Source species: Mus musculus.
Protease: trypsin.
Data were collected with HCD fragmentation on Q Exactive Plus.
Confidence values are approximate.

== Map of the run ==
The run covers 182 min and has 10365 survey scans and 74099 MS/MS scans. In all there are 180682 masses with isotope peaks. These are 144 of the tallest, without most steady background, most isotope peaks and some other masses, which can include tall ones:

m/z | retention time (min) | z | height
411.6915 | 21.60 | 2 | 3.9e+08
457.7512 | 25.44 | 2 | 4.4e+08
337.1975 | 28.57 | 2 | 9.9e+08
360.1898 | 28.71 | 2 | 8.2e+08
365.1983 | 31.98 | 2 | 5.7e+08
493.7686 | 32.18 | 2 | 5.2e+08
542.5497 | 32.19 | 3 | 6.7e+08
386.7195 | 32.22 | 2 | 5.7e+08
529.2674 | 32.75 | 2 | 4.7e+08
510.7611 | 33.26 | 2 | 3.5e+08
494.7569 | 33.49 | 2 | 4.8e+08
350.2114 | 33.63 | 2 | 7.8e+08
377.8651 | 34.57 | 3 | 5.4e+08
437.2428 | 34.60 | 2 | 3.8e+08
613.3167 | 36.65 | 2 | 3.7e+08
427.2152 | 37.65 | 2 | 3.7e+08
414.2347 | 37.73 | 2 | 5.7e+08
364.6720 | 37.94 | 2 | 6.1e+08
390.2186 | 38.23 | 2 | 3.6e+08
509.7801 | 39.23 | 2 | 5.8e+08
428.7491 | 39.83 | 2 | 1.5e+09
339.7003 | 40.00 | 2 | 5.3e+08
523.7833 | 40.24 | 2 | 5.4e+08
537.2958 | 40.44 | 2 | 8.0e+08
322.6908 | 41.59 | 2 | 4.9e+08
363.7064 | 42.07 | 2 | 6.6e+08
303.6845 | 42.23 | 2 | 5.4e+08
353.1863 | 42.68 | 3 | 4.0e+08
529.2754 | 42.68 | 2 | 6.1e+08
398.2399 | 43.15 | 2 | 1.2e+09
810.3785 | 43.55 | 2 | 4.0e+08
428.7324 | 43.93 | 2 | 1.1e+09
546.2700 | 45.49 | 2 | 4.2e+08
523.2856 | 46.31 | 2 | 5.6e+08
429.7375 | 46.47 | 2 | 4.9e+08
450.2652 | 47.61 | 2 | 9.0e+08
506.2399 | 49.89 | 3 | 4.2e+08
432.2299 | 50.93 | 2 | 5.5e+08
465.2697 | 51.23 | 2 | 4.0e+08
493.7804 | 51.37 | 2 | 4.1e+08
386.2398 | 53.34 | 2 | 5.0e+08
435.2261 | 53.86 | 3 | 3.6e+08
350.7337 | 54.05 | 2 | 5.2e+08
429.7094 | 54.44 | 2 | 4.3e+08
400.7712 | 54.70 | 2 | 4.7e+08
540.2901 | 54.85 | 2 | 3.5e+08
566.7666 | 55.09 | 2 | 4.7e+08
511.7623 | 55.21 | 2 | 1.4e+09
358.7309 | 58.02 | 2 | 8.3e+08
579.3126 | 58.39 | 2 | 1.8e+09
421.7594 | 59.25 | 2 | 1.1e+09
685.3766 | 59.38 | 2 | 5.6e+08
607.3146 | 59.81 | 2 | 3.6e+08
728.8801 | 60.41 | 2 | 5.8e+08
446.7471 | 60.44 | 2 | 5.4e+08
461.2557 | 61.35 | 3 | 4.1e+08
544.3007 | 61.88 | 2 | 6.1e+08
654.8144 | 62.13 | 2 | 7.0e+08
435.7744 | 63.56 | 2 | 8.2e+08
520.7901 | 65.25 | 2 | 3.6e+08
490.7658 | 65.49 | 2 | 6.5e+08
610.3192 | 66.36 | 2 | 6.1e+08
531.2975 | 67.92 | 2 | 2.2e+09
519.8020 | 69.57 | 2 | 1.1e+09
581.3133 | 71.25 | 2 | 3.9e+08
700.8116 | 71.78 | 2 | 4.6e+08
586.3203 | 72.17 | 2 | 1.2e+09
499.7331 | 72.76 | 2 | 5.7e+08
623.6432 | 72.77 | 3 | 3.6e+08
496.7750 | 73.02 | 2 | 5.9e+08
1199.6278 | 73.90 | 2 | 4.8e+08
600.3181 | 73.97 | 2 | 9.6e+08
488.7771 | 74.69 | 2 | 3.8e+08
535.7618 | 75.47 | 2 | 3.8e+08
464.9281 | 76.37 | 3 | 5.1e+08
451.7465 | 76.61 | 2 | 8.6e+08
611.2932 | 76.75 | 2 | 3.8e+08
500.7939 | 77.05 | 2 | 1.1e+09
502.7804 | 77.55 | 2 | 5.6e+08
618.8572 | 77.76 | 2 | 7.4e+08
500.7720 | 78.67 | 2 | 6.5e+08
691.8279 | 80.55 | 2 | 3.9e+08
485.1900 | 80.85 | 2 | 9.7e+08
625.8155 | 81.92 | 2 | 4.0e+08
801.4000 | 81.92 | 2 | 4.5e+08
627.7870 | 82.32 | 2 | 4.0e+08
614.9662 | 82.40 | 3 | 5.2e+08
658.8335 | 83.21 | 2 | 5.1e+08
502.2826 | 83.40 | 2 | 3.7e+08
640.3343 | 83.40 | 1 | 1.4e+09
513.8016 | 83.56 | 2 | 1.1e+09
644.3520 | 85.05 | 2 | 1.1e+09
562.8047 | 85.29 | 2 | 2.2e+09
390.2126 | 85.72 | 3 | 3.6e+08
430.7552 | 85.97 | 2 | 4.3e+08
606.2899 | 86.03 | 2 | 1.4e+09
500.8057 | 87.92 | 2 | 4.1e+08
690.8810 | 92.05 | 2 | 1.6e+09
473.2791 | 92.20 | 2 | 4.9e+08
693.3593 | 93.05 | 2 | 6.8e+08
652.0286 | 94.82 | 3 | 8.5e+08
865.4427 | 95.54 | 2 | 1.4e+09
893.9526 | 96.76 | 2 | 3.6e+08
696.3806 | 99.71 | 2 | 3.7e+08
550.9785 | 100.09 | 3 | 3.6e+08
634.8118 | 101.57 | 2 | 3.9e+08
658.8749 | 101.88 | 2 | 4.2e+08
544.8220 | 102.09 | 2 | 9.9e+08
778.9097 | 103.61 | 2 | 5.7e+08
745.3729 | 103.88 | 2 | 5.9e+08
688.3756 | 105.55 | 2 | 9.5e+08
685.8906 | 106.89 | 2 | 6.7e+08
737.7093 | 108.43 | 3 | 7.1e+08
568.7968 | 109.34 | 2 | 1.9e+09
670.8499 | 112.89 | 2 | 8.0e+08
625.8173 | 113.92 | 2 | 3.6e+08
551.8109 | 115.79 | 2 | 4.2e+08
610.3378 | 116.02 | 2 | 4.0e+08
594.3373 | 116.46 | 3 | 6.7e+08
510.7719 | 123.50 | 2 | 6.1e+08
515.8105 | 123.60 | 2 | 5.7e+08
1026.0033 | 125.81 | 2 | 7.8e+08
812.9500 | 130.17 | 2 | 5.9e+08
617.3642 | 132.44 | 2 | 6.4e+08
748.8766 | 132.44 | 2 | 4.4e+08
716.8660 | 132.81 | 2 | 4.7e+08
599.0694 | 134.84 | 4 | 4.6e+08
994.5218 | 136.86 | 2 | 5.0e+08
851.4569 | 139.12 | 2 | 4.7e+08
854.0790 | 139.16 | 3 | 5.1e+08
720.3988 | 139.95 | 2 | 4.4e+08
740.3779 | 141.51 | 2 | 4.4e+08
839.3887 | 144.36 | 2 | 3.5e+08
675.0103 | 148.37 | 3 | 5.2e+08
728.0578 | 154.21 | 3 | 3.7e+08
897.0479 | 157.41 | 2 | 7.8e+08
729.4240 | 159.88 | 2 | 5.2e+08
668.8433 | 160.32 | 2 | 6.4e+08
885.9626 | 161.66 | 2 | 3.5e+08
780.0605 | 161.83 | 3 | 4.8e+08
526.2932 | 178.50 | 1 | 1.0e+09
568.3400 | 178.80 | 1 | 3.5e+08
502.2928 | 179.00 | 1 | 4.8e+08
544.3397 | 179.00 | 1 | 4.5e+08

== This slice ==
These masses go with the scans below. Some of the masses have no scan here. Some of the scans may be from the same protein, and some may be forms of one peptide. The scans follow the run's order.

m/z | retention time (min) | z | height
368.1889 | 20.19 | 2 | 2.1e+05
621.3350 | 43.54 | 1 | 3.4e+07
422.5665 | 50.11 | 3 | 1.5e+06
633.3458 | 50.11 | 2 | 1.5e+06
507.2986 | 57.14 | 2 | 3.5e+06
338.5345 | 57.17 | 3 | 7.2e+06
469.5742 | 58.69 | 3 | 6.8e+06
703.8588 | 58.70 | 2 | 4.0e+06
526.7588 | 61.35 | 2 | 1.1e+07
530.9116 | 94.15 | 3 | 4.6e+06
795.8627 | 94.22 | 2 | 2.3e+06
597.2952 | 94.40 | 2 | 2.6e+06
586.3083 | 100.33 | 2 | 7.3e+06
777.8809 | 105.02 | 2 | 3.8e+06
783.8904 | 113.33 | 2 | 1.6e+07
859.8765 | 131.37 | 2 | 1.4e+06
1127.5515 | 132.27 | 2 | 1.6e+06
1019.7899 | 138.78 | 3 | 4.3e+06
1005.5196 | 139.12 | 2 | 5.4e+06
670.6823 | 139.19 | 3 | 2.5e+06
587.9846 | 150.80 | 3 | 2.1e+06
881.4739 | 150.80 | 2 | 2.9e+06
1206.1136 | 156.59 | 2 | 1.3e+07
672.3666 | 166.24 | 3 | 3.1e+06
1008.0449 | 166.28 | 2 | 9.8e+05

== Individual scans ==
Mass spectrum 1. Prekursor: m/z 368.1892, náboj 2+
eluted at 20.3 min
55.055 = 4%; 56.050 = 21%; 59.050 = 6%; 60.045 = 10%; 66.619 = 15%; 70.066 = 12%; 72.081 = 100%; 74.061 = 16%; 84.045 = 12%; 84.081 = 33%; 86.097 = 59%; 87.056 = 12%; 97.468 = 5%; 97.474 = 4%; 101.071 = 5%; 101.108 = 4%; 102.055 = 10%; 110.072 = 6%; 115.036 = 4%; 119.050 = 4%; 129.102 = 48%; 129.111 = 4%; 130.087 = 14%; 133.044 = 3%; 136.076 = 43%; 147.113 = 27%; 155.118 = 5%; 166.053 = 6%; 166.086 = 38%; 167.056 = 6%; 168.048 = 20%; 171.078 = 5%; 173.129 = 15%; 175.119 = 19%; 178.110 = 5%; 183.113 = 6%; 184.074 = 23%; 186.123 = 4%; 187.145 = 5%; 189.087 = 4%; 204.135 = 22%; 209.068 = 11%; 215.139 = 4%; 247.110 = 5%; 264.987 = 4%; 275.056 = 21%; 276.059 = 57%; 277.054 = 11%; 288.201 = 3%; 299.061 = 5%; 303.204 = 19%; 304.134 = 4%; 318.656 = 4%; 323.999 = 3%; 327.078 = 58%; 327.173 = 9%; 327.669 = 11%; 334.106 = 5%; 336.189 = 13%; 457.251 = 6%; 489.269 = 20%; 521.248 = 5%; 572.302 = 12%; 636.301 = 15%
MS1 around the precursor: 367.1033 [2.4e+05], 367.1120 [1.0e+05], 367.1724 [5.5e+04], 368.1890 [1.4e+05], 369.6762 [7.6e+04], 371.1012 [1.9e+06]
What each peak is: 72.081 is imm V, 84.045 is imm E-H2O, 84.081 is imm K-NH3, 101.108 is imm K, 102.055 is imm E, 129.102 is y1-H2O, 130.087 is y1-NH3, 147.113 is y1, 183.113 is b2-CH4SO, 186.123 is y2-H2O, 204.135 is y2, 247.110 is b2, 303.204 is y3, 304.134 is b3, 318.656 is y6²⁺, 334.106 is internal-M(ox)GE, 336.189 is precursor-CH4SO²⁺, 489.269 is y5, 572.302 is y6-CH4SO, 636.301 is y6
Sequences that fit:
- VM(ox)GEVGK, high
Source protein: ATP-citrate synthase (Acly, Q91V92)

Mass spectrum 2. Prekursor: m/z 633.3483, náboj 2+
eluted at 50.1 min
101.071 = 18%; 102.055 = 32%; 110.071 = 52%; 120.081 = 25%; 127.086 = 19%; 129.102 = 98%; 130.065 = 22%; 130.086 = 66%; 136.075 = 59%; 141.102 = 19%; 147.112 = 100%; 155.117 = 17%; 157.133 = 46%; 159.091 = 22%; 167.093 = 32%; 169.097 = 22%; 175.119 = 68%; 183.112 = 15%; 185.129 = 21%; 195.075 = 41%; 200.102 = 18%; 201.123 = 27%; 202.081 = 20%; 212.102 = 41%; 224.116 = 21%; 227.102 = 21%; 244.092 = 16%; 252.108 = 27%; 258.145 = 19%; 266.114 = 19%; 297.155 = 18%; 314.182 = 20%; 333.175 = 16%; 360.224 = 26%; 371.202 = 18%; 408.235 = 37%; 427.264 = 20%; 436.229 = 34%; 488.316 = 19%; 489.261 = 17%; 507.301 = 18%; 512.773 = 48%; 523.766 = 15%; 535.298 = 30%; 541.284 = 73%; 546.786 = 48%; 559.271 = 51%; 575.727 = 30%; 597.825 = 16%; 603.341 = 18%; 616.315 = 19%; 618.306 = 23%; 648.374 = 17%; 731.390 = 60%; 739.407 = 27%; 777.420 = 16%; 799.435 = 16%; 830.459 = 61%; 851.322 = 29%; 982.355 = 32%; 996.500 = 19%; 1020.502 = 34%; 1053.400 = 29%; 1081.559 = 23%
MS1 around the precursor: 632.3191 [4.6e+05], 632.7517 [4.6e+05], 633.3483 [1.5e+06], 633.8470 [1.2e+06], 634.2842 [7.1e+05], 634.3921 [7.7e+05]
What each peak is: 102.055 is imm E, 110.071 is imm H, 129.102 is y1-H2O, 130.086 is y1-NH3, 147.112 is y1, 157.133 is a2, 185.129 is b2, 244.092 is internal-EGG, 360.224 is y4, 408.235 is a4, 436.229 is b4, 489.261 is y5, 507.301 is a5, 512.773 is y9²⁺, 535.298 is b5, 541.284 is y10²⁺, 597.825 is y11²⁺, 618.306 is y6, 648.374 is b6, 731.390 is y7, 777.420 is b7, 830.459 is y8, 1020.502 is b10, 1081.559 is y10
Sequences that fit:
- AIGH(cam)VIEEGGVK, fairly high
Source protein: Neuronal-specific septin-3 (Septin3, Q9Z1S5)

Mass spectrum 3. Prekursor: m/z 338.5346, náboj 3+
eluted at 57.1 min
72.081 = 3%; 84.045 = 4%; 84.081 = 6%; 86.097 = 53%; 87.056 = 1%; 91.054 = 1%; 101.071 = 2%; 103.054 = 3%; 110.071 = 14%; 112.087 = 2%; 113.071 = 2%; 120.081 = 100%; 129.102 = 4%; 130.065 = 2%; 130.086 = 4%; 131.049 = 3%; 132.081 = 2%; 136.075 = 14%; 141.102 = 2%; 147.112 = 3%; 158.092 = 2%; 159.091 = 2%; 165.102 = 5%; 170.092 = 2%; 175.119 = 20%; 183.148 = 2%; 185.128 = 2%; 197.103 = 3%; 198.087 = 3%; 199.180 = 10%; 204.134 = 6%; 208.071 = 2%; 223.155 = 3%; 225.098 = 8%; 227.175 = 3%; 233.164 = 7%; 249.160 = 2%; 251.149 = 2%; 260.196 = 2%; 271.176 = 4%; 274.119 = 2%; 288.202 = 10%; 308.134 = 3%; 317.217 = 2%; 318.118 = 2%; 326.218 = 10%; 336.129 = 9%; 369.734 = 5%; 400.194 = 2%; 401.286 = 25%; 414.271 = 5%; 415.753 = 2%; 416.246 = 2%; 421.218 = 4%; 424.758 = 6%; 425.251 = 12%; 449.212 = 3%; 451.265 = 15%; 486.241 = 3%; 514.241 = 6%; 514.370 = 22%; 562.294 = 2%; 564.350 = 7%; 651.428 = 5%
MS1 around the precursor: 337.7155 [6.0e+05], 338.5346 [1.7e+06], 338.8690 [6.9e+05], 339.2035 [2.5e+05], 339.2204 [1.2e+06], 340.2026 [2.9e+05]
What each peak is: 84.045 is imm Q-NH3, 86.097 is imm L/I, 101.071 is imm Q, 110.071 is imm H, 112.087 is imm R-NH3, 120.081 is imm F, 158.092 is y1-NH3, 175.119 is y1, 197.103 is internal-SH-CO, 199.180 is internal-II-CO, 223.155 is internal-HI-CO, 225.098 is internal-SH, 227.175 is internal-II, 251.149 is internal-HI, 271.176 is y2-NH3, 288.202 is y2, 326.218 is y5²⁺, 369.734 is y6²⁺, 401.286 is y3, 424.758 is y7-H2O²⁺, 425.251 is y7-NH3²⁺, 451.265 is internal-SHII, 514.370 is y4, 651.428 is y5
Sequences that fit:
- FQSHIIIR, high
Source protein: Noelin (Olfm1, O88998)

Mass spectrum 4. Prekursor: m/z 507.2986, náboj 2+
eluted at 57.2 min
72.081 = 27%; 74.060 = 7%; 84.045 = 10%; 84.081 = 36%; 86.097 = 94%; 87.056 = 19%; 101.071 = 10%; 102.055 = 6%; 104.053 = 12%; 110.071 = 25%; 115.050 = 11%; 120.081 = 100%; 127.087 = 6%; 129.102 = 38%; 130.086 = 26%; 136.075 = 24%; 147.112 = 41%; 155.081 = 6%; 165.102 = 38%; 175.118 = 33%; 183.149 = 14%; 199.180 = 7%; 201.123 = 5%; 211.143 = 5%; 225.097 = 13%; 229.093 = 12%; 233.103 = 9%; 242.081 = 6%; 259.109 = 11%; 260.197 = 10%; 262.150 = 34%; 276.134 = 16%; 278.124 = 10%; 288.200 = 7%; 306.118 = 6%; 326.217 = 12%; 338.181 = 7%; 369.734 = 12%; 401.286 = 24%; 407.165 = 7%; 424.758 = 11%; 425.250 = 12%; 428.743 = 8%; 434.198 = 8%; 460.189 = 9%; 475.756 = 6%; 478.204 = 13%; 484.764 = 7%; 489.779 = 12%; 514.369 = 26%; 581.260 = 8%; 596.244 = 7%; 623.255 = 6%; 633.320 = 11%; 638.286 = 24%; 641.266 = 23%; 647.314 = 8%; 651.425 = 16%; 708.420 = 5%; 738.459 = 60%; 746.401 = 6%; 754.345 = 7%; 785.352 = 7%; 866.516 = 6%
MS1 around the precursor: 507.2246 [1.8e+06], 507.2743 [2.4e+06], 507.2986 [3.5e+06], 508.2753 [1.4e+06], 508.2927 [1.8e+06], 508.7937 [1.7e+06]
The same neutral mass as scan 3, in a different charge state and at about the same time. Shared peaks include scan 3's y1, y2, y3, y4, y5, y5²⁺ and y6²⁺.
What each peak is: 84.045 is imm Q-NH3, 86.097 is imm L/I, 101.071 is imm Q, 110.071 is imm H, 120.081 is imm F, 175.118 is y1, 225.097 is internal-SH, 259.109 is b2-NH3, 276.134 is b2, 288.200 is y2, 326.217 is y5²⁺, 338.181 is internal-SHI, 369.734 is y6²⁺, 401.286 is y3, 424.758 is y7-H2O²⁺, 425.250 is y7-NH3²⁺, 514.369 is y4, 651.425 is y5, 738.459 is y6, 866.516 is y7
Sequences that fit:
- FQSHIIIR, high
Source protein: Noelin (Olfm1, O88998)
Likely co-fragmented peptide: GGNFGFGDSR [z=2] - 115.050 is b2, 229.093 is b3, 262.150 is y2, 434.198 is y4, 638.286 is y6, 785.352 is y7

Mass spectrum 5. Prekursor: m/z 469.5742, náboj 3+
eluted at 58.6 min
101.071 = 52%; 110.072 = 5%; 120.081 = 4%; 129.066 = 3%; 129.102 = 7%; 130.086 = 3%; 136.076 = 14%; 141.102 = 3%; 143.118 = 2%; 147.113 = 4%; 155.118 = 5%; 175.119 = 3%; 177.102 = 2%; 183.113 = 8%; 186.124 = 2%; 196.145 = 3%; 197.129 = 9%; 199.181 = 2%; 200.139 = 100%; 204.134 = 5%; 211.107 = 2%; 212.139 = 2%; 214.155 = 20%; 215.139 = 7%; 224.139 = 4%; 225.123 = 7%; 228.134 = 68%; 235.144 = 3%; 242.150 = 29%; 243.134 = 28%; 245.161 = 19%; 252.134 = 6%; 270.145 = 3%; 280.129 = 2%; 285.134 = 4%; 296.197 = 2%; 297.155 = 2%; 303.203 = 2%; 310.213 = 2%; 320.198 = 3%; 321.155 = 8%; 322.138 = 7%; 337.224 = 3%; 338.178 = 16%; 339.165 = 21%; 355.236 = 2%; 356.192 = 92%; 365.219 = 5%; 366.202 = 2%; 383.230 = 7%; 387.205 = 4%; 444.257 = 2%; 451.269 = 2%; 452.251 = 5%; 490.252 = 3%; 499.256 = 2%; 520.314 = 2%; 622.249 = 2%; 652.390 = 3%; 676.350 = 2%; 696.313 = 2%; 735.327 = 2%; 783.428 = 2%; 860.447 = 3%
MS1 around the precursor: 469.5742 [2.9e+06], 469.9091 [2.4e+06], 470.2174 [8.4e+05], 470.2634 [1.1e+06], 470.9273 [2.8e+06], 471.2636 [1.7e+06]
What each peak is: 101.071 is imm Q, 110.072 is imm H, 120.081 is imm F, 129.102 is y1-H2O, 130.086 is y1-NH3, 136.076 is imm Y, 147.113 is y1, 186.124 is y2-H2O, 204.134 is y2, 235.144 is a2, 303.203 is y3, 490.252 is y10-H2O²⁺, 499.256 is y10²⁺, 860.447 is y9
Sequences that fit:
- VYFHTDAAQAVGK, fairly high
Source protein: Cysteine desulfurase (Nfs1, Q9Z1J3)

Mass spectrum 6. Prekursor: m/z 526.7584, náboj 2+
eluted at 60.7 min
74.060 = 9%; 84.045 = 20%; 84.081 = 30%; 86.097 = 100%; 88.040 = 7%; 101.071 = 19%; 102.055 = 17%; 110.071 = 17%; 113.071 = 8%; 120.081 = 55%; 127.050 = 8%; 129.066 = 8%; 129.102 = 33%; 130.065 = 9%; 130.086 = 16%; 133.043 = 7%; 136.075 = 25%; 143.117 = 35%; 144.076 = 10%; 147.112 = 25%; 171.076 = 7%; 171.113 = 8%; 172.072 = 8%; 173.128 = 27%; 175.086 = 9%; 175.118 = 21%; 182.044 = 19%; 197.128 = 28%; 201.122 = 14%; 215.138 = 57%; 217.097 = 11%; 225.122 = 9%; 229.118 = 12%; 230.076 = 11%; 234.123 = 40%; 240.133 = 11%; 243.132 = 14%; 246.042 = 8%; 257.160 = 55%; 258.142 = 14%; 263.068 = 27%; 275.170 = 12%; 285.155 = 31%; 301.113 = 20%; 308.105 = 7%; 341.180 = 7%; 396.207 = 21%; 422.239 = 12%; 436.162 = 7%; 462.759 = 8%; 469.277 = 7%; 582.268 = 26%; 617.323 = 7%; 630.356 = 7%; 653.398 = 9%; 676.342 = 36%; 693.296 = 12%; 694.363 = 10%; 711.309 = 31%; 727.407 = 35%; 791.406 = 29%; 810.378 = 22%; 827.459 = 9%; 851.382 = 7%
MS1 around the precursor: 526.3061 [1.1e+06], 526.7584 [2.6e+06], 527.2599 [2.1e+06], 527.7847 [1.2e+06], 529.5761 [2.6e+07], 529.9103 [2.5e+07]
What each peak is: 84.045 is imm E-H2O, 84.081 is imm K-NH3, 86.097 is imm L/I, 101.071 is imm Q, 102.055 is a1, 120.081 is imm F, 129.102 is y1-H2O, 130.086 is y1-NH3, 133.043 is imm C(cam), 147.112 is y1, 215.138 is a2, 225.122 is b2-H2O, 243.132 is b2, 257.160 is y2-H2O, 258.142 is y2-NH3, 275.170 is y2, 422.239 is y3, 436.162 is internal-C(cam)FQ, 582.268 is y4, 693.296 is y5-H2O, 711.309 is y5, 810.378 is y6
Sequences that fit:
- ELVEC(cam)FQK, high
Source protein: Delta(3,5)-Delta(2,4)-dienoyl-CoA isomerase, mitochondrial (Ech1, O35459)

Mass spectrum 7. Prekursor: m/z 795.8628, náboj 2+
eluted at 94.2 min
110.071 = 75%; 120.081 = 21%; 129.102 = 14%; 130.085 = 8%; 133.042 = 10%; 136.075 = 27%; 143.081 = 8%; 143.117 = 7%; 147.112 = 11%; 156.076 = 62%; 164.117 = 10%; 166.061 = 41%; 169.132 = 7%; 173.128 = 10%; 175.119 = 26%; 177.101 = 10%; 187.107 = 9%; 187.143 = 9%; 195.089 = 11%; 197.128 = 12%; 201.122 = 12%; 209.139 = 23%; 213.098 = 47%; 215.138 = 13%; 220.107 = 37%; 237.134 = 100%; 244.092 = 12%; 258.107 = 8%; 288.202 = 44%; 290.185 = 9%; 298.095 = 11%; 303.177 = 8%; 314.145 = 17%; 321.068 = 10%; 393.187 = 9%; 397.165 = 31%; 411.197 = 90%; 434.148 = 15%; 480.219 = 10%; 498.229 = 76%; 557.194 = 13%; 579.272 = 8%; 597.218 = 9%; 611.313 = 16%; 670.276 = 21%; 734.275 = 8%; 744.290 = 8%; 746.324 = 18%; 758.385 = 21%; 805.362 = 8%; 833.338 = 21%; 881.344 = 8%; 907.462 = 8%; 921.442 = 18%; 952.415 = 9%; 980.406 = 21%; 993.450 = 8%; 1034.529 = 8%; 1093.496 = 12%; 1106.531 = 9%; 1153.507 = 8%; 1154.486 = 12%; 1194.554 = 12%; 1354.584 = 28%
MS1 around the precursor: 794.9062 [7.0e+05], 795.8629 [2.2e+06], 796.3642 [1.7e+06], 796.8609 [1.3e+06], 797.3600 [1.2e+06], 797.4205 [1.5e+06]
What each peak is: 110.071 is imm H, 120.081 is imm F, 133.042 is imm C(cam), 136.075 is imm Y, 156.076 is y1, 173.128 is internal-IS-CO, 195.089 is y2-H2O, 201.122 is internal-IS, 209.139 is a2, 213.098 is y2, 237.134 is b2, 298.095 is internal-HC(cam), 314.145 is y3, 321.068 is internal-C(cam)C(cam), 393.187 is y4-H2O, 397.165 is b3, 411.197 is y4, 434.148 is internal-C(cam)C(cam)L, 480.219 is y5-H2O, 498.229 is y5, 557.194 is b4, 597.218 is internal-C(cam)C(cam)LY, 611.313 is y6, 670.276 is b5, 746.324 is y12²⁺, 758.385 is y7, 833.338 is b6, 921.442 is y8, 952.415 is a7, 980.406 is b7, 1034.529 is y9, 1093.496 is b8, 1194.554 is y10, 1354.584 is y11
Sequences that fit:
- VHC(cam)C(cam)LYFISPTGH, high
Source protein: Neuronal-specific septin-3 (Septin3, Q9Z1S5)

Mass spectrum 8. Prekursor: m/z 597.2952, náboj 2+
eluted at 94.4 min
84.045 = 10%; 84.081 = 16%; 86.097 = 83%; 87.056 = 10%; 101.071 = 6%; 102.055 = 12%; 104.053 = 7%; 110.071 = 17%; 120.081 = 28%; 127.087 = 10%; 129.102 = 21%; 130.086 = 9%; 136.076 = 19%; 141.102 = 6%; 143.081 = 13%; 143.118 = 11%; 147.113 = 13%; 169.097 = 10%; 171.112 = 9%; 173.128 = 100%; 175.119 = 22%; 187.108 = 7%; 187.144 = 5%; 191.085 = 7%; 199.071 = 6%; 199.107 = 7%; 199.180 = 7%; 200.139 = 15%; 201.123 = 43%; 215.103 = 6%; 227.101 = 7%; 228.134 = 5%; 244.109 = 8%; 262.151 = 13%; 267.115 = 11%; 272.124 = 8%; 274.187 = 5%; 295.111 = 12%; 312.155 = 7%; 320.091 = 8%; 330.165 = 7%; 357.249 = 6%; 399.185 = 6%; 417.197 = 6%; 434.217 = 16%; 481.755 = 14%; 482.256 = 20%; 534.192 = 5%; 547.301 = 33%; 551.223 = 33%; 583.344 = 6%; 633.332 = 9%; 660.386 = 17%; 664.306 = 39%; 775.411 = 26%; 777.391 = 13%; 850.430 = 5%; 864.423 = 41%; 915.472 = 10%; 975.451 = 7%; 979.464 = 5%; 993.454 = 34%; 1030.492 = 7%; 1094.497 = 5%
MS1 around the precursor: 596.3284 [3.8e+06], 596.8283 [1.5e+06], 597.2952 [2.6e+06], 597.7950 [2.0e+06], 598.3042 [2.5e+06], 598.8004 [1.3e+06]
What each peak is: 84.045 is imm E-H2O, 86.097 is imm L/I, 102.055 is imm E, 173.128 is a2, 175.119 is y1, 201.123 is b2, 262.151 is y2, 312.155 is b3-H2O, 330.165 is b3, 399.185 is b4-H2O, 417.197 is b4, 534.192 is y4-NH3, 551.223 is y4, 664.306 is y5, 777.391 is y6, 864.423 is y7, 975.451 is y8-H2O
Sequences that fit:
- SLESLIC(cam)ESR, high
Source protein: Unconventional myosin-VI (Myo6, Q64331)

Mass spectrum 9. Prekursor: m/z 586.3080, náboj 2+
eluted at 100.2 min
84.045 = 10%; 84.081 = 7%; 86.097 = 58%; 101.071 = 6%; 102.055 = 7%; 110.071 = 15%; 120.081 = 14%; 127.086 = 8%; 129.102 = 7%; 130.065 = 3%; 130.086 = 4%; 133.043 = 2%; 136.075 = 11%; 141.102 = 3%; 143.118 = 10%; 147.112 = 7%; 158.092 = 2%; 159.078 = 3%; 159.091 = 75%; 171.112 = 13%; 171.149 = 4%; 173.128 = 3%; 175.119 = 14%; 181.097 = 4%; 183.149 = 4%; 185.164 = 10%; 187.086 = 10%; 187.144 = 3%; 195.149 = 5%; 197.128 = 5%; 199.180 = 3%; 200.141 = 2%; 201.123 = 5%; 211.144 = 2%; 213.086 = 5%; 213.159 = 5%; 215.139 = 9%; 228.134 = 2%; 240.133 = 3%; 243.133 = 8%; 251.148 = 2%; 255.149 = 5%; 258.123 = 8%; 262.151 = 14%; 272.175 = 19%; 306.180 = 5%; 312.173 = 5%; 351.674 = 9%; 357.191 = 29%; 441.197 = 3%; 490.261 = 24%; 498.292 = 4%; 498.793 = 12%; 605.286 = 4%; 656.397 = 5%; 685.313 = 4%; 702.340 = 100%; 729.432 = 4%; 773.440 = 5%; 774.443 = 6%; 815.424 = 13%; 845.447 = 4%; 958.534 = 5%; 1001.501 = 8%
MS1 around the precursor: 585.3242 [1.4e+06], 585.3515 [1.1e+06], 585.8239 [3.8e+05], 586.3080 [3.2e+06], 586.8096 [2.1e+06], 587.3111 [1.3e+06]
What each peak is: 84.045 is imm E-H2O, 86.097 is imm L/I, 102.055 is imm E, 143.118 is a2, 158.092 is y1-NH3, 159.091 is imm W, 171.112 is b2, 175.119 is y1, 183.149 is internal-IP-CO, 211.144 is internal-IP, 213.086 is internal-PD, 258.123 is internal-AW, 262.151 is y2, 351.674 is y6²⁺, 357.191 is b3, 441.197 is internal-PDVE, 490.261 is y4, 605.286 is y5, 685.313 is y6-NH3, 702.340 is y6, 815.424 is y7, 1001.501 is y8
Sequences that fit:
- VAWIPDVESR, high
Source protein: Secretogranin-2 (Scg2, Q03517)

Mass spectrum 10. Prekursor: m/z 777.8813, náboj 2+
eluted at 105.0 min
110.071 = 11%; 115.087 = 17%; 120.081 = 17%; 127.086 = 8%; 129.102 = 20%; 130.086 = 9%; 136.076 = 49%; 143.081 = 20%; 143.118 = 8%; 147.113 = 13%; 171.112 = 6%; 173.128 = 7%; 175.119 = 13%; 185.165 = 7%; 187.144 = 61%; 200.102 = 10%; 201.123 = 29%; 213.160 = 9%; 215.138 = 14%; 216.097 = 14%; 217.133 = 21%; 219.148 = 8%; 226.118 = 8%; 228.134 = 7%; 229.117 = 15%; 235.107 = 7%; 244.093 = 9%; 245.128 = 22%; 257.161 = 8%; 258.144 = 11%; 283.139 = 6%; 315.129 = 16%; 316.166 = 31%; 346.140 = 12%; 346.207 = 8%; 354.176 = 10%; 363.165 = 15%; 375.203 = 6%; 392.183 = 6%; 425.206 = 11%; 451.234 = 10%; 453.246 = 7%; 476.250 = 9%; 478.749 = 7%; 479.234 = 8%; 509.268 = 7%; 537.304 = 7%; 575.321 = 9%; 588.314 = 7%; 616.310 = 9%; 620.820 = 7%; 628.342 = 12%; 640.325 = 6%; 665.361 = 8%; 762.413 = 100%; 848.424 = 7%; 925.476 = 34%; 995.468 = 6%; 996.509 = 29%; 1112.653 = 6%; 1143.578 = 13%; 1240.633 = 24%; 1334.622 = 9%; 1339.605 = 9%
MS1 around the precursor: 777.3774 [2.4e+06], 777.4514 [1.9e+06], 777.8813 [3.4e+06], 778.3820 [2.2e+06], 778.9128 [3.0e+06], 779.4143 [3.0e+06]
What each peak is: 115.087 is a2, 120.081 is imm F, 129.102 is y1-H2O, 130.086 is y1-NH3, 136.076 is imm Y, 143.081 is b2, 143.118 is internal-GL-CO, 147.113 is y1, 171.112 is internal-GL, 200.102 is b3, 217.133 is internal-PF-CO, 226.118 is internal-PGA, 228.134 is internal-GGL, 235.107 is internal-AY, 244.093 is internal-AGD, 245.128 is internal-PF, 283.139 is internal-PGAG, 315.129 is b4, 316.166 is internal-PFA, 453.246 is internal-PGAGGL, 537.304 is y5, 620.820 is y12²⁺, 665.361 is y7, 762.413 is y8, 925.476 is y9, 996.509 is y10, 1143.578 is y11, 1240.633 is y12
Sequences that fit:
- AAGDPFAYPGAGGLYK, high
Source protein: SRC kinase signaling inhibitor 1 (Srcin1, A0A571BDG0)

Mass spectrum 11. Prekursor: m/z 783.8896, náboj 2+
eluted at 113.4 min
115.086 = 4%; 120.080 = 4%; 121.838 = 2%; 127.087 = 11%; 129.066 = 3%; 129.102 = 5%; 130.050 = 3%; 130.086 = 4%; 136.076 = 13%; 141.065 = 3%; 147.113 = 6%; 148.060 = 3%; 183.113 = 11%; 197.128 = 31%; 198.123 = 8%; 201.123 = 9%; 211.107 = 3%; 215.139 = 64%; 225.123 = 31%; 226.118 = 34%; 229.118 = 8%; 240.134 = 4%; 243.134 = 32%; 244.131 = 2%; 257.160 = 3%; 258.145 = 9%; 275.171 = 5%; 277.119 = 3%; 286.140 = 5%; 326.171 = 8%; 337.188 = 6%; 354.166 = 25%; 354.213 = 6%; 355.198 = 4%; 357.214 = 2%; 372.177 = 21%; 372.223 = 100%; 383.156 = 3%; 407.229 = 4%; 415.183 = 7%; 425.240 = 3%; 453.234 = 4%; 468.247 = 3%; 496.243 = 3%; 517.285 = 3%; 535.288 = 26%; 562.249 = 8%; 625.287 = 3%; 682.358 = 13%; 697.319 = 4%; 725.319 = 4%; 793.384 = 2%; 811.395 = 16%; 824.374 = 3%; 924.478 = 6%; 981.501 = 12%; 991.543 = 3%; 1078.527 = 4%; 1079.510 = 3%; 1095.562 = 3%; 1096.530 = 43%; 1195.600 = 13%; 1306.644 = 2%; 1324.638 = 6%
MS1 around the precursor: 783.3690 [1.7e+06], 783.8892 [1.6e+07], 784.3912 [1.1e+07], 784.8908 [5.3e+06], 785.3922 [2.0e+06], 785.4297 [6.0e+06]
What each peak is: 120.080 is imm F, 129.102 is y1-H2O, 130.086 is y1-NH3, 136.076 is imm Y, 147.113 is y1, 198.123 is internal-PQ-CO, 201.123 is internal-EV-CO, 211.107 is internal-EV-H2O, 215.139 is a2, 225.123 is b2-H2O, 226.118 is internal-PQ, 229.118 is internal-EV, 243.134 is b2, 257.160 is y2-H2O, 258.145 is y2-NH3, 275.171 is y2, 277.119 is internal-EF, 286.140 is internal-N(deam)GI, 354.166 is b3-H2O, 354.213 is y3-H2O, 355.198 is y3-NH3, 372.177 is b3, 372.223 is y3, 415.183 is internal-N(deam)GIE, 453.234 is b4-H2O, 535.288 is y4, 625.287 is b6-H2O, 682.358 is y5, 793.384 is y6-H2O, 811.395 is y6, 924.478 is y7, 981.501 is y8, 1078.527 is y9-H2O, 1079.510 is y9-NH3, 1096.530 is y9, 1195.600 is y10, 1306.644 is y11-H2O, 1324.638 is y11
Sequences that fit:
- ELEVN(deam)GIEFYPQK, high
Source protein: Neuronal-specific septin-3 (Septin3, Q9Z1S5)

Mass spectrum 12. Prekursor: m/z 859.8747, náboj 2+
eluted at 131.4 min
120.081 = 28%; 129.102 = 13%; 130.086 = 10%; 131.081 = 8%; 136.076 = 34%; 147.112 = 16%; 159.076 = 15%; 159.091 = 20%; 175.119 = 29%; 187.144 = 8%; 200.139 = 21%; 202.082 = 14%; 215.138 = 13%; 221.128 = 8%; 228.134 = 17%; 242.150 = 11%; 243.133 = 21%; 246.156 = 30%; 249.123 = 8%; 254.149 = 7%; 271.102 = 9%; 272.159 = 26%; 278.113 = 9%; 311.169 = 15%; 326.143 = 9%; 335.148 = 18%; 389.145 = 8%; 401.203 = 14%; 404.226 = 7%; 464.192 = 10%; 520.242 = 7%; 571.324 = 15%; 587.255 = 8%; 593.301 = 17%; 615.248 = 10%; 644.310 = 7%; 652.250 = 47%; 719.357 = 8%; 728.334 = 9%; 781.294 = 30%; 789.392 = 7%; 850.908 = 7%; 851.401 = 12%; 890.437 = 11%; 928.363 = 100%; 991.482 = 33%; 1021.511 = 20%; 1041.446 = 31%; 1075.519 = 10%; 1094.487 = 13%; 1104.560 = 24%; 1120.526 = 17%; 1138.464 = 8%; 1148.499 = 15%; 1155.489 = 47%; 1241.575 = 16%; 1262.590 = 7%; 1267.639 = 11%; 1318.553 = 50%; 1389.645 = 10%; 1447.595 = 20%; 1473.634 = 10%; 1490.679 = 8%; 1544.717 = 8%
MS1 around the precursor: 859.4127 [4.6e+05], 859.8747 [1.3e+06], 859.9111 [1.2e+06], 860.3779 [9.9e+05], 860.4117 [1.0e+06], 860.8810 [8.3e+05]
What each peak is: 120.081 is imm F, 131.081 is a2, 136.076 is imm Y, 159.076 is b2, 175.119 is y1, 200.139 is internal-NI-CO, 215.138 is internal-LE-CO, 228.134 is internal-NI, 243.133 is internal-LE, 254.149 is b3-H2O, 272.159 is b3, 278.113 is internal-YN, 335.148 is y2, 401.203 is b4, 464.192 is y3, 520.242 is internal-LEYN, 652.250 is y5, 781.294 is y6, 928.363 is y7, 1041.446 is y8, 1138.464 is y9-NH3, 1155.489 is y9, 1318.553 is y10, 1447.595 is y11
Sequences that fit:
- SALEYNIFEGMEC(cam)R, high
Source protein: Dihydropyrimidinase-related protein 2 (Dpysl2, O08553)

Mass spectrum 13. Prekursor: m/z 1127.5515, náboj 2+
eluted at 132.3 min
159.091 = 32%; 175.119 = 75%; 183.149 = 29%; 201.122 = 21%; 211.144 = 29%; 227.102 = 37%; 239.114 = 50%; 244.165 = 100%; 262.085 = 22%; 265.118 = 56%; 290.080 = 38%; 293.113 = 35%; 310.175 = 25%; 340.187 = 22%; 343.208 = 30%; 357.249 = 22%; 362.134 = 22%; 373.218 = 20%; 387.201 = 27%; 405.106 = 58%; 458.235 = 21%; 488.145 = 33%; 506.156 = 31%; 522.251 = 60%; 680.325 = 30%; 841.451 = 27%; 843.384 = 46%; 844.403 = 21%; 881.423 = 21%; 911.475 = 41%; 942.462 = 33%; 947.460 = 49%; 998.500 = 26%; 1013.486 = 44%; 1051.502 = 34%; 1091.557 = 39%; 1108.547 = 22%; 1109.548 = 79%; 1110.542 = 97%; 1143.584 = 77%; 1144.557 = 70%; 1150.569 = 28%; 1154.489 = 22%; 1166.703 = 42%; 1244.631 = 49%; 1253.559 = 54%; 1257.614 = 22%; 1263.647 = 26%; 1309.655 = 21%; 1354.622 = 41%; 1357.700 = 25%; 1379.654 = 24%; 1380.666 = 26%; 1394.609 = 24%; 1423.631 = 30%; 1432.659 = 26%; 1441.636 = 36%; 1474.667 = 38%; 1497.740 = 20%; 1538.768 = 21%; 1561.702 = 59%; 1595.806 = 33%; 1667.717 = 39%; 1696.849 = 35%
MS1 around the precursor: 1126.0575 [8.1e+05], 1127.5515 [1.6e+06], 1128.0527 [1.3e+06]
What each peak is: 175.119 is y1, 343.208 is y3, 1051.502 is y9, 1150.569 is y10, 1263.647 is y11, 1538.768 is y13, 1595.806 is y14, 1696.849 is y15
Sequences that fit:
- ESGANVTGFQLVN(deam)YTDTIPAR, medium
Source protein: Glutamate receptor 1 (Gria1, P23818), if the peptide is right

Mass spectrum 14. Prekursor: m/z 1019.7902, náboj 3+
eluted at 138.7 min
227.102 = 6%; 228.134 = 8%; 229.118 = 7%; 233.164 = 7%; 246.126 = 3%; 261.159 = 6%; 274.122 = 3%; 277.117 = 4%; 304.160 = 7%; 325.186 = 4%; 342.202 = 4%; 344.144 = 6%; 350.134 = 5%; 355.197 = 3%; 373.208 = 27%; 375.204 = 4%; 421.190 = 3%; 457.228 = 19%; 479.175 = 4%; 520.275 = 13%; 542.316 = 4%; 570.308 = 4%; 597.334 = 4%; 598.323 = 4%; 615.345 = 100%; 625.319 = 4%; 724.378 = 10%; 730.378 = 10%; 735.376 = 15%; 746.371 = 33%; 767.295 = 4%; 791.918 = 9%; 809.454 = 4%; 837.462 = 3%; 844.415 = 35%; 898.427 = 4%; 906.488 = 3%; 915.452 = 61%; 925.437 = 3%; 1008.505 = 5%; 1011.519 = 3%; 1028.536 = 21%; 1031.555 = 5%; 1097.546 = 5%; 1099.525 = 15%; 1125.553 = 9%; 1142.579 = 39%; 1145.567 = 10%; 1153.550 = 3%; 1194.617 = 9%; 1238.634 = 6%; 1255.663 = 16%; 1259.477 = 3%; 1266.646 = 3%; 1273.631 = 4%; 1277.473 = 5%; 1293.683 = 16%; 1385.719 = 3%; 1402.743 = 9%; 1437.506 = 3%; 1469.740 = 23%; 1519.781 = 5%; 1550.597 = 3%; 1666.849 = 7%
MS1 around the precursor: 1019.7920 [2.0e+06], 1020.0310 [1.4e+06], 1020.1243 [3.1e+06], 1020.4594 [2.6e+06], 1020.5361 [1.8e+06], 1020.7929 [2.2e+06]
What each peak is: -
Sequences that fit: unassigned
Seems to contain ions of: LDLDLPVQHYVPEFPEK [z=2] - 229.118 is b2, 342.202 is b3, 373.208 is y3, 457.228 is b4, 520.275 is y4, 746.371 is y6, 1008.505 is y8, 1031.555 is b9, 1145.567 is y9, 1194.617 is b10, 1293.683 is b11, 1469.740 is y12, 1519.781 is b13, 1666.849 is b14

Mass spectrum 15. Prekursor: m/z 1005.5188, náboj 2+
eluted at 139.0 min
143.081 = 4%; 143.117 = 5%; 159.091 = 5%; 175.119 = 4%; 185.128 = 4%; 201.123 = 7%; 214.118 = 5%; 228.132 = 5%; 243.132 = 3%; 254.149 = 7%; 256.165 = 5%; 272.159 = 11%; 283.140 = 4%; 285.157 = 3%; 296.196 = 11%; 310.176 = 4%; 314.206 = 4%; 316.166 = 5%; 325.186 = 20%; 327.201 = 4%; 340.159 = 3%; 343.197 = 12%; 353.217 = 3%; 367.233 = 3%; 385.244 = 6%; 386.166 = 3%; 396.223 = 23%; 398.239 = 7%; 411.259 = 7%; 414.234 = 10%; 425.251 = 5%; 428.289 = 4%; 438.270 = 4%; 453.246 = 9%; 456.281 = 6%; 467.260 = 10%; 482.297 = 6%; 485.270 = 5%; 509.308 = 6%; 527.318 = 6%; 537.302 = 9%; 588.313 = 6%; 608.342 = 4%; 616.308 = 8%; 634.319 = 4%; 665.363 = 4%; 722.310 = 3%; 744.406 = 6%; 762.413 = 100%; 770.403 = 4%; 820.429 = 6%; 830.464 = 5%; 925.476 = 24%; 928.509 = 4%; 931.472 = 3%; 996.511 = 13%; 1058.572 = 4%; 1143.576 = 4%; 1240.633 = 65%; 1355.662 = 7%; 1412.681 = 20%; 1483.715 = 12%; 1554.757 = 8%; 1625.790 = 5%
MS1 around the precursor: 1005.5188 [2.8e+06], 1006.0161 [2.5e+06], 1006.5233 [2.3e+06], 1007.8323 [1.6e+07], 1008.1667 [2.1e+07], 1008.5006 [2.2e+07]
Relative to scan 10, this peptide measures about 455.28 Da heavier. Recurring here: that scan's y5, y7, y8, y9, y10, y11 and y12. Shifted by that mass: that scan's b4 to 770.403 (b9 here).
What each peak is: 143.081 is internal-AA, 185.128 is internal-LA, 201.123 is b2, 214.118 is internal-AAA, 228.132 is internal-GGL, 254.149 is internal-SLA-H2O, 256.165 is internal-LAA, 272.159 is internal-SLA, 283.140 is internal-PGAG, 285.157 is internal-AAAA, 296.196 is b3-H2O, 310.176 is y2, 314.206 is b3, 316.166 is internal-PFA, 327.201 is internal-LAAA, 340.159 is internal-PGAGG, 343.197 is internal-SLAA, 367.233 is b4-H2O, 385.244 is b4, 428.289 is a5, 438.270 is b5-H2O, 453.246 is internal-PGAGGL, 456.281 is b5, 509.308 is b6-H2O, 527.318 is b6, 537.302 is y5, 608.342 is y6, 665.363 is y7, 762.413 is y8, 770.403 is b9, 925.476 is y9, 996.511 is y10, 1143.576 is y11, 1240.633 is y12, 1355.662 is y13, 1412.681 is y14, 1483.715 is y15, 1554.757 is y16, 1625.790 is y17
Sequences that fit:
- LSLAAAAGDPFAYPGAGGLYK, high
Source protein: SRC kinase signaling inhibitor 1 (Srcin1, A0A571BDG0)

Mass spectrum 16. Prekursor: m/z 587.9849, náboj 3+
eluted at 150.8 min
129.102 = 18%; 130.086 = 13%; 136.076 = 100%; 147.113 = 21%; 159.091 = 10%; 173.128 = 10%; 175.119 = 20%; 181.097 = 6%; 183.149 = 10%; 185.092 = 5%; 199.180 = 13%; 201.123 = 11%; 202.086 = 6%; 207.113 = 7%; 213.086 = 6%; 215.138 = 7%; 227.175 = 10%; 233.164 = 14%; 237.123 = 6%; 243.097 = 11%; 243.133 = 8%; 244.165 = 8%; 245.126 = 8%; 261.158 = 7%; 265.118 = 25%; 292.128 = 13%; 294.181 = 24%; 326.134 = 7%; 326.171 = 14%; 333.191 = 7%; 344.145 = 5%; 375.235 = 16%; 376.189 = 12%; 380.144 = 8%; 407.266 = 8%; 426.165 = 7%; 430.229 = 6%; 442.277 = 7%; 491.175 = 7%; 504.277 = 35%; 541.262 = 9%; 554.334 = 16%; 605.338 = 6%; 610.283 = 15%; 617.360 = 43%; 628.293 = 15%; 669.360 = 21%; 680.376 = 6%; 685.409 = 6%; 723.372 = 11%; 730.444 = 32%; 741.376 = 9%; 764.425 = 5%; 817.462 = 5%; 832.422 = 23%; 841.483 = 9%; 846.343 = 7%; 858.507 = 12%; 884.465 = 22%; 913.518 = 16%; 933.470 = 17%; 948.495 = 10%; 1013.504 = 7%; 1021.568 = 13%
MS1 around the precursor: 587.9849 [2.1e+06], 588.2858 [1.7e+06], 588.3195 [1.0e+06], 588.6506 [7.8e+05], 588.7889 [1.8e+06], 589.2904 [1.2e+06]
What each peak is: 136.076 is imm Y, 173.128 is internal-SI-CO, 175.119 is y1, 183.149 is a2, 199.180 is internal-LI-CO, 201.123 is internal-SI, 215.138 is internal-IE-CO, 227.175 is internal-LI, 243.133 is internal-IE, 245.126 is y2-NH3, 292.128 is internal-YQ, 326.171 is b3, 375.235 is y3, 504.277 is y4, 541.262 is b5, 610.283 is b6-H2O, 617.360 is y5, 628.293 is b6, 723.372 is b7-H2O, 730.444 is y6, 741.376 is b7, 841.483 is y7-NH3, 858.507 is y7, 1021.568 is y8
Sequences that fit:
- PLDSQSIYQLIEISR, high
Source protein: Secretogranin-2 (Scg2, Q03517)

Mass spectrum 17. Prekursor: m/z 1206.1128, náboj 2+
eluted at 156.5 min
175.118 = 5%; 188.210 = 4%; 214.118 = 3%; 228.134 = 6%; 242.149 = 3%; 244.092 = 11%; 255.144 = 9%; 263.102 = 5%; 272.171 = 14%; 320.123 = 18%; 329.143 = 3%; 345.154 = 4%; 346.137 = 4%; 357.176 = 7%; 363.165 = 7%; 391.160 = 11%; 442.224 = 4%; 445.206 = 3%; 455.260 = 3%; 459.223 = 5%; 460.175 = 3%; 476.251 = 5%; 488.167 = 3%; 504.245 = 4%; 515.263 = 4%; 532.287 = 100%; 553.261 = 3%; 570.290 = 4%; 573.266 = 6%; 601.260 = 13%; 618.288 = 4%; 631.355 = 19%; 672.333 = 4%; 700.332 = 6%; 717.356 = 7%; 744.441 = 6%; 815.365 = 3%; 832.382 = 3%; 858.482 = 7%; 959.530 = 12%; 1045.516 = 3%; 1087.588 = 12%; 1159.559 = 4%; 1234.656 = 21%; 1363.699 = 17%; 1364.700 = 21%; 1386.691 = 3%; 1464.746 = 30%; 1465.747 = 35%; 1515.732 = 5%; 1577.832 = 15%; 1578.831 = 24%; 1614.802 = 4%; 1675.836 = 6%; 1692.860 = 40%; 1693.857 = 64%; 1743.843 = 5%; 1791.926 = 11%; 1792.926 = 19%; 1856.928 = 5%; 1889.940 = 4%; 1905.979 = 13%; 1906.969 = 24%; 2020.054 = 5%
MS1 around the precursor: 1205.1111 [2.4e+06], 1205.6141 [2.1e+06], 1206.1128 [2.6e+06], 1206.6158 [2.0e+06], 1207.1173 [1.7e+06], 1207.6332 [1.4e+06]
What each peak is: 175.118 is y1, 1045.516 is y8, 1159.559 is y9, 1386.691 is y11, 1515.732 is y12, 1614.802 is y13, 1743.843 is y14, 1856.928 is y15
Sequences that fit:
- TPWGIIEVENLNHC(cam)EFALLR, fairly high
Source protein: Neuronal-specific septin-3 (Septin3, Q9Z1S5)

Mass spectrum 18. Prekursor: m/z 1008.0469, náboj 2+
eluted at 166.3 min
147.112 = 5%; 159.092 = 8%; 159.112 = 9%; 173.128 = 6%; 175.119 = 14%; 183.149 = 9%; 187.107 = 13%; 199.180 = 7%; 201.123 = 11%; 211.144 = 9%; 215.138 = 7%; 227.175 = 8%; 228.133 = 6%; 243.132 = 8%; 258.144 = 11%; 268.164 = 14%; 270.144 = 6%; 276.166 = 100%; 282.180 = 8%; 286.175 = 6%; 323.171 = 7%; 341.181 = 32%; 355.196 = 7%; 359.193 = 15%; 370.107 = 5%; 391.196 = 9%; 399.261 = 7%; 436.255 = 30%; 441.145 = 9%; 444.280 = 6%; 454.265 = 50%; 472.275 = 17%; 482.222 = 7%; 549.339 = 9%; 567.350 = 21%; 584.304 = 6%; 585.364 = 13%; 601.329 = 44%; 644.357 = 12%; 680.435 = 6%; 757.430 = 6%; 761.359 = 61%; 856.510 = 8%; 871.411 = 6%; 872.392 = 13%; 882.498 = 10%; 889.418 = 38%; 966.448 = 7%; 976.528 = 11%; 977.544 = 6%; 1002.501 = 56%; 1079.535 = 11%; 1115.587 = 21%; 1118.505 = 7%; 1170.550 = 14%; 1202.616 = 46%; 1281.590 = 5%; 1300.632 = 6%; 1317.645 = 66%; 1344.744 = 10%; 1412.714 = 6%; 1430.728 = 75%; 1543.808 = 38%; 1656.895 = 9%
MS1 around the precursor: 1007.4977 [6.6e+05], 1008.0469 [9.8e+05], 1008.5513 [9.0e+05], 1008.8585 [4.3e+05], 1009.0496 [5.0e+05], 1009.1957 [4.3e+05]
What each peak is: 159.112 is a2, 173.128 is internal-SL-CO, 175.119 is y1, 183.149 is internal-PI-CO, 187.107 is b2, 199.180 is internal-LI-CO, 201.123 is internal-SL, 211.144 is internal-PI, 215.138 is internal-TL, 227.175 is internal-LI, 258.144 is b3, 268.164 is internal-ATL-H2O, 276.166 is y2, 286.175 is internal-ATL, 341.181 is b4-H2O, 359.193 is b4, 391.196 is y3, 399.261 is internal-ATLI, 444.280 is a5, 454.265 is b5-H2O, 472.275 is b5, 567.350 is b6-H2O, 584.304 is y5-NH3, 585.364 is b6, 601.329 is y5, 680.435 is b7-H2O, 761.359 is y6, 871.411 is y7-H2O, 872.392 is y7-NH3, 882.498 is b9-H2O, 889.418 is y7, 1002.501 is y8, 1115.587 is y9, 1202.616 is y10, 1317.645 is y11, 1412.714 is y12-H2O, 1430.728 is y12, 1543.808 is y13, 1656.895 is y14
Sequences that fit:
- SVATLILDSLLQC(cam)PIDTR, high
Source protein: Actin-related protein 10 (Actr10, Q9QZB7)

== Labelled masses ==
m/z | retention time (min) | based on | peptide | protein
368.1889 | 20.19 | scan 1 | VM(ox)GEVGK | Acly
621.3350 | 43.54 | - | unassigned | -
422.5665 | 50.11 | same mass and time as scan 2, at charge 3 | AIGH(cam)VIEEGGVK | Septin3
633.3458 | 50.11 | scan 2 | AIGH(cam)VIEEGGVK | Septin3
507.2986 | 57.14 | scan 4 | FQSHIIIR | Olfm1
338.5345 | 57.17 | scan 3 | FQSHIIIR | Olfm1
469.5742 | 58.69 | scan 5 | VYFHTDAAQAVGK | Nfs1
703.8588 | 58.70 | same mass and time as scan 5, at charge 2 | VYFHTDAAQAVGK | Nfs1
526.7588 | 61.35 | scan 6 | ELVEC(cam)FQK | Ech1
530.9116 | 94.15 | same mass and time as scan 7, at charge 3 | VHC(cam)C(cam)LYFISPTGH | Septin3
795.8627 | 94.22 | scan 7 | VHC(cam)C(cam)LYFISPTGH | Septin3
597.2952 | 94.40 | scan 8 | SLESLIC(cam)ESR | Myo6
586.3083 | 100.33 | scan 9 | VAWIPDVESR | Scg2
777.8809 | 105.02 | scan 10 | AAGDPFAYPGAGGLYK | Srcin1
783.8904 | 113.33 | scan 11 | ELEVN(deam)GIEFYPQK | Septin3
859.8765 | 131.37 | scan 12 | SALEYNIFEGMEC(cam)R | Dpysl2
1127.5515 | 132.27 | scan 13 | ESGANVTGFQLVN(deam)YTDTIPAR (uncertain) | Gria1, if the peptide is right
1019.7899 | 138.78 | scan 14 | unassigned | -
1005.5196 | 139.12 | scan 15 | LSLAAAAGDPFAYPGAGGLYK | Srcin1
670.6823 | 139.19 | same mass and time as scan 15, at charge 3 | LSLAAAAGDPFAYPGAGGLYK | Srcin1
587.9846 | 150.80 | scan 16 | PLDSQSIYQLIEISR | Scg2
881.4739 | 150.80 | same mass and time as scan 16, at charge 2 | PLDSQSIYQLIEISR | Scg2
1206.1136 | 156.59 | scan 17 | TPWGIIEVENLNHC(cam)EFALLR | Septin3
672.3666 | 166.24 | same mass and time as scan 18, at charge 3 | SVATLILDSLLQC(cam)PIDTR | Actr10
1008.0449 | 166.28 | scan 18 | SVATLILDSLLQC(cam)PIDTR | Actr10

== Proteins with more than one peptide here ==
- Scans 2, 7, 11 and 17: 4 peptides of Neuronal-specific septin-3 (Septin3, Q9Z1S5). These scans cover residues 107-118, 171-183, 227-239 and 282-301 of its 350 residues.
- Scans 9 and 16: 2 peptides of Secretogranin-2 (Scg2, Q03517). These scans cover residues 344-358 and 483-492 of its 617 residues.
- Scans 10 and 15: 2 peptides of SRC kinase signaling inhibitor 1 (Srcin1, A0A571BDG0). These scans cover residues 409-429 of its 1225 residues.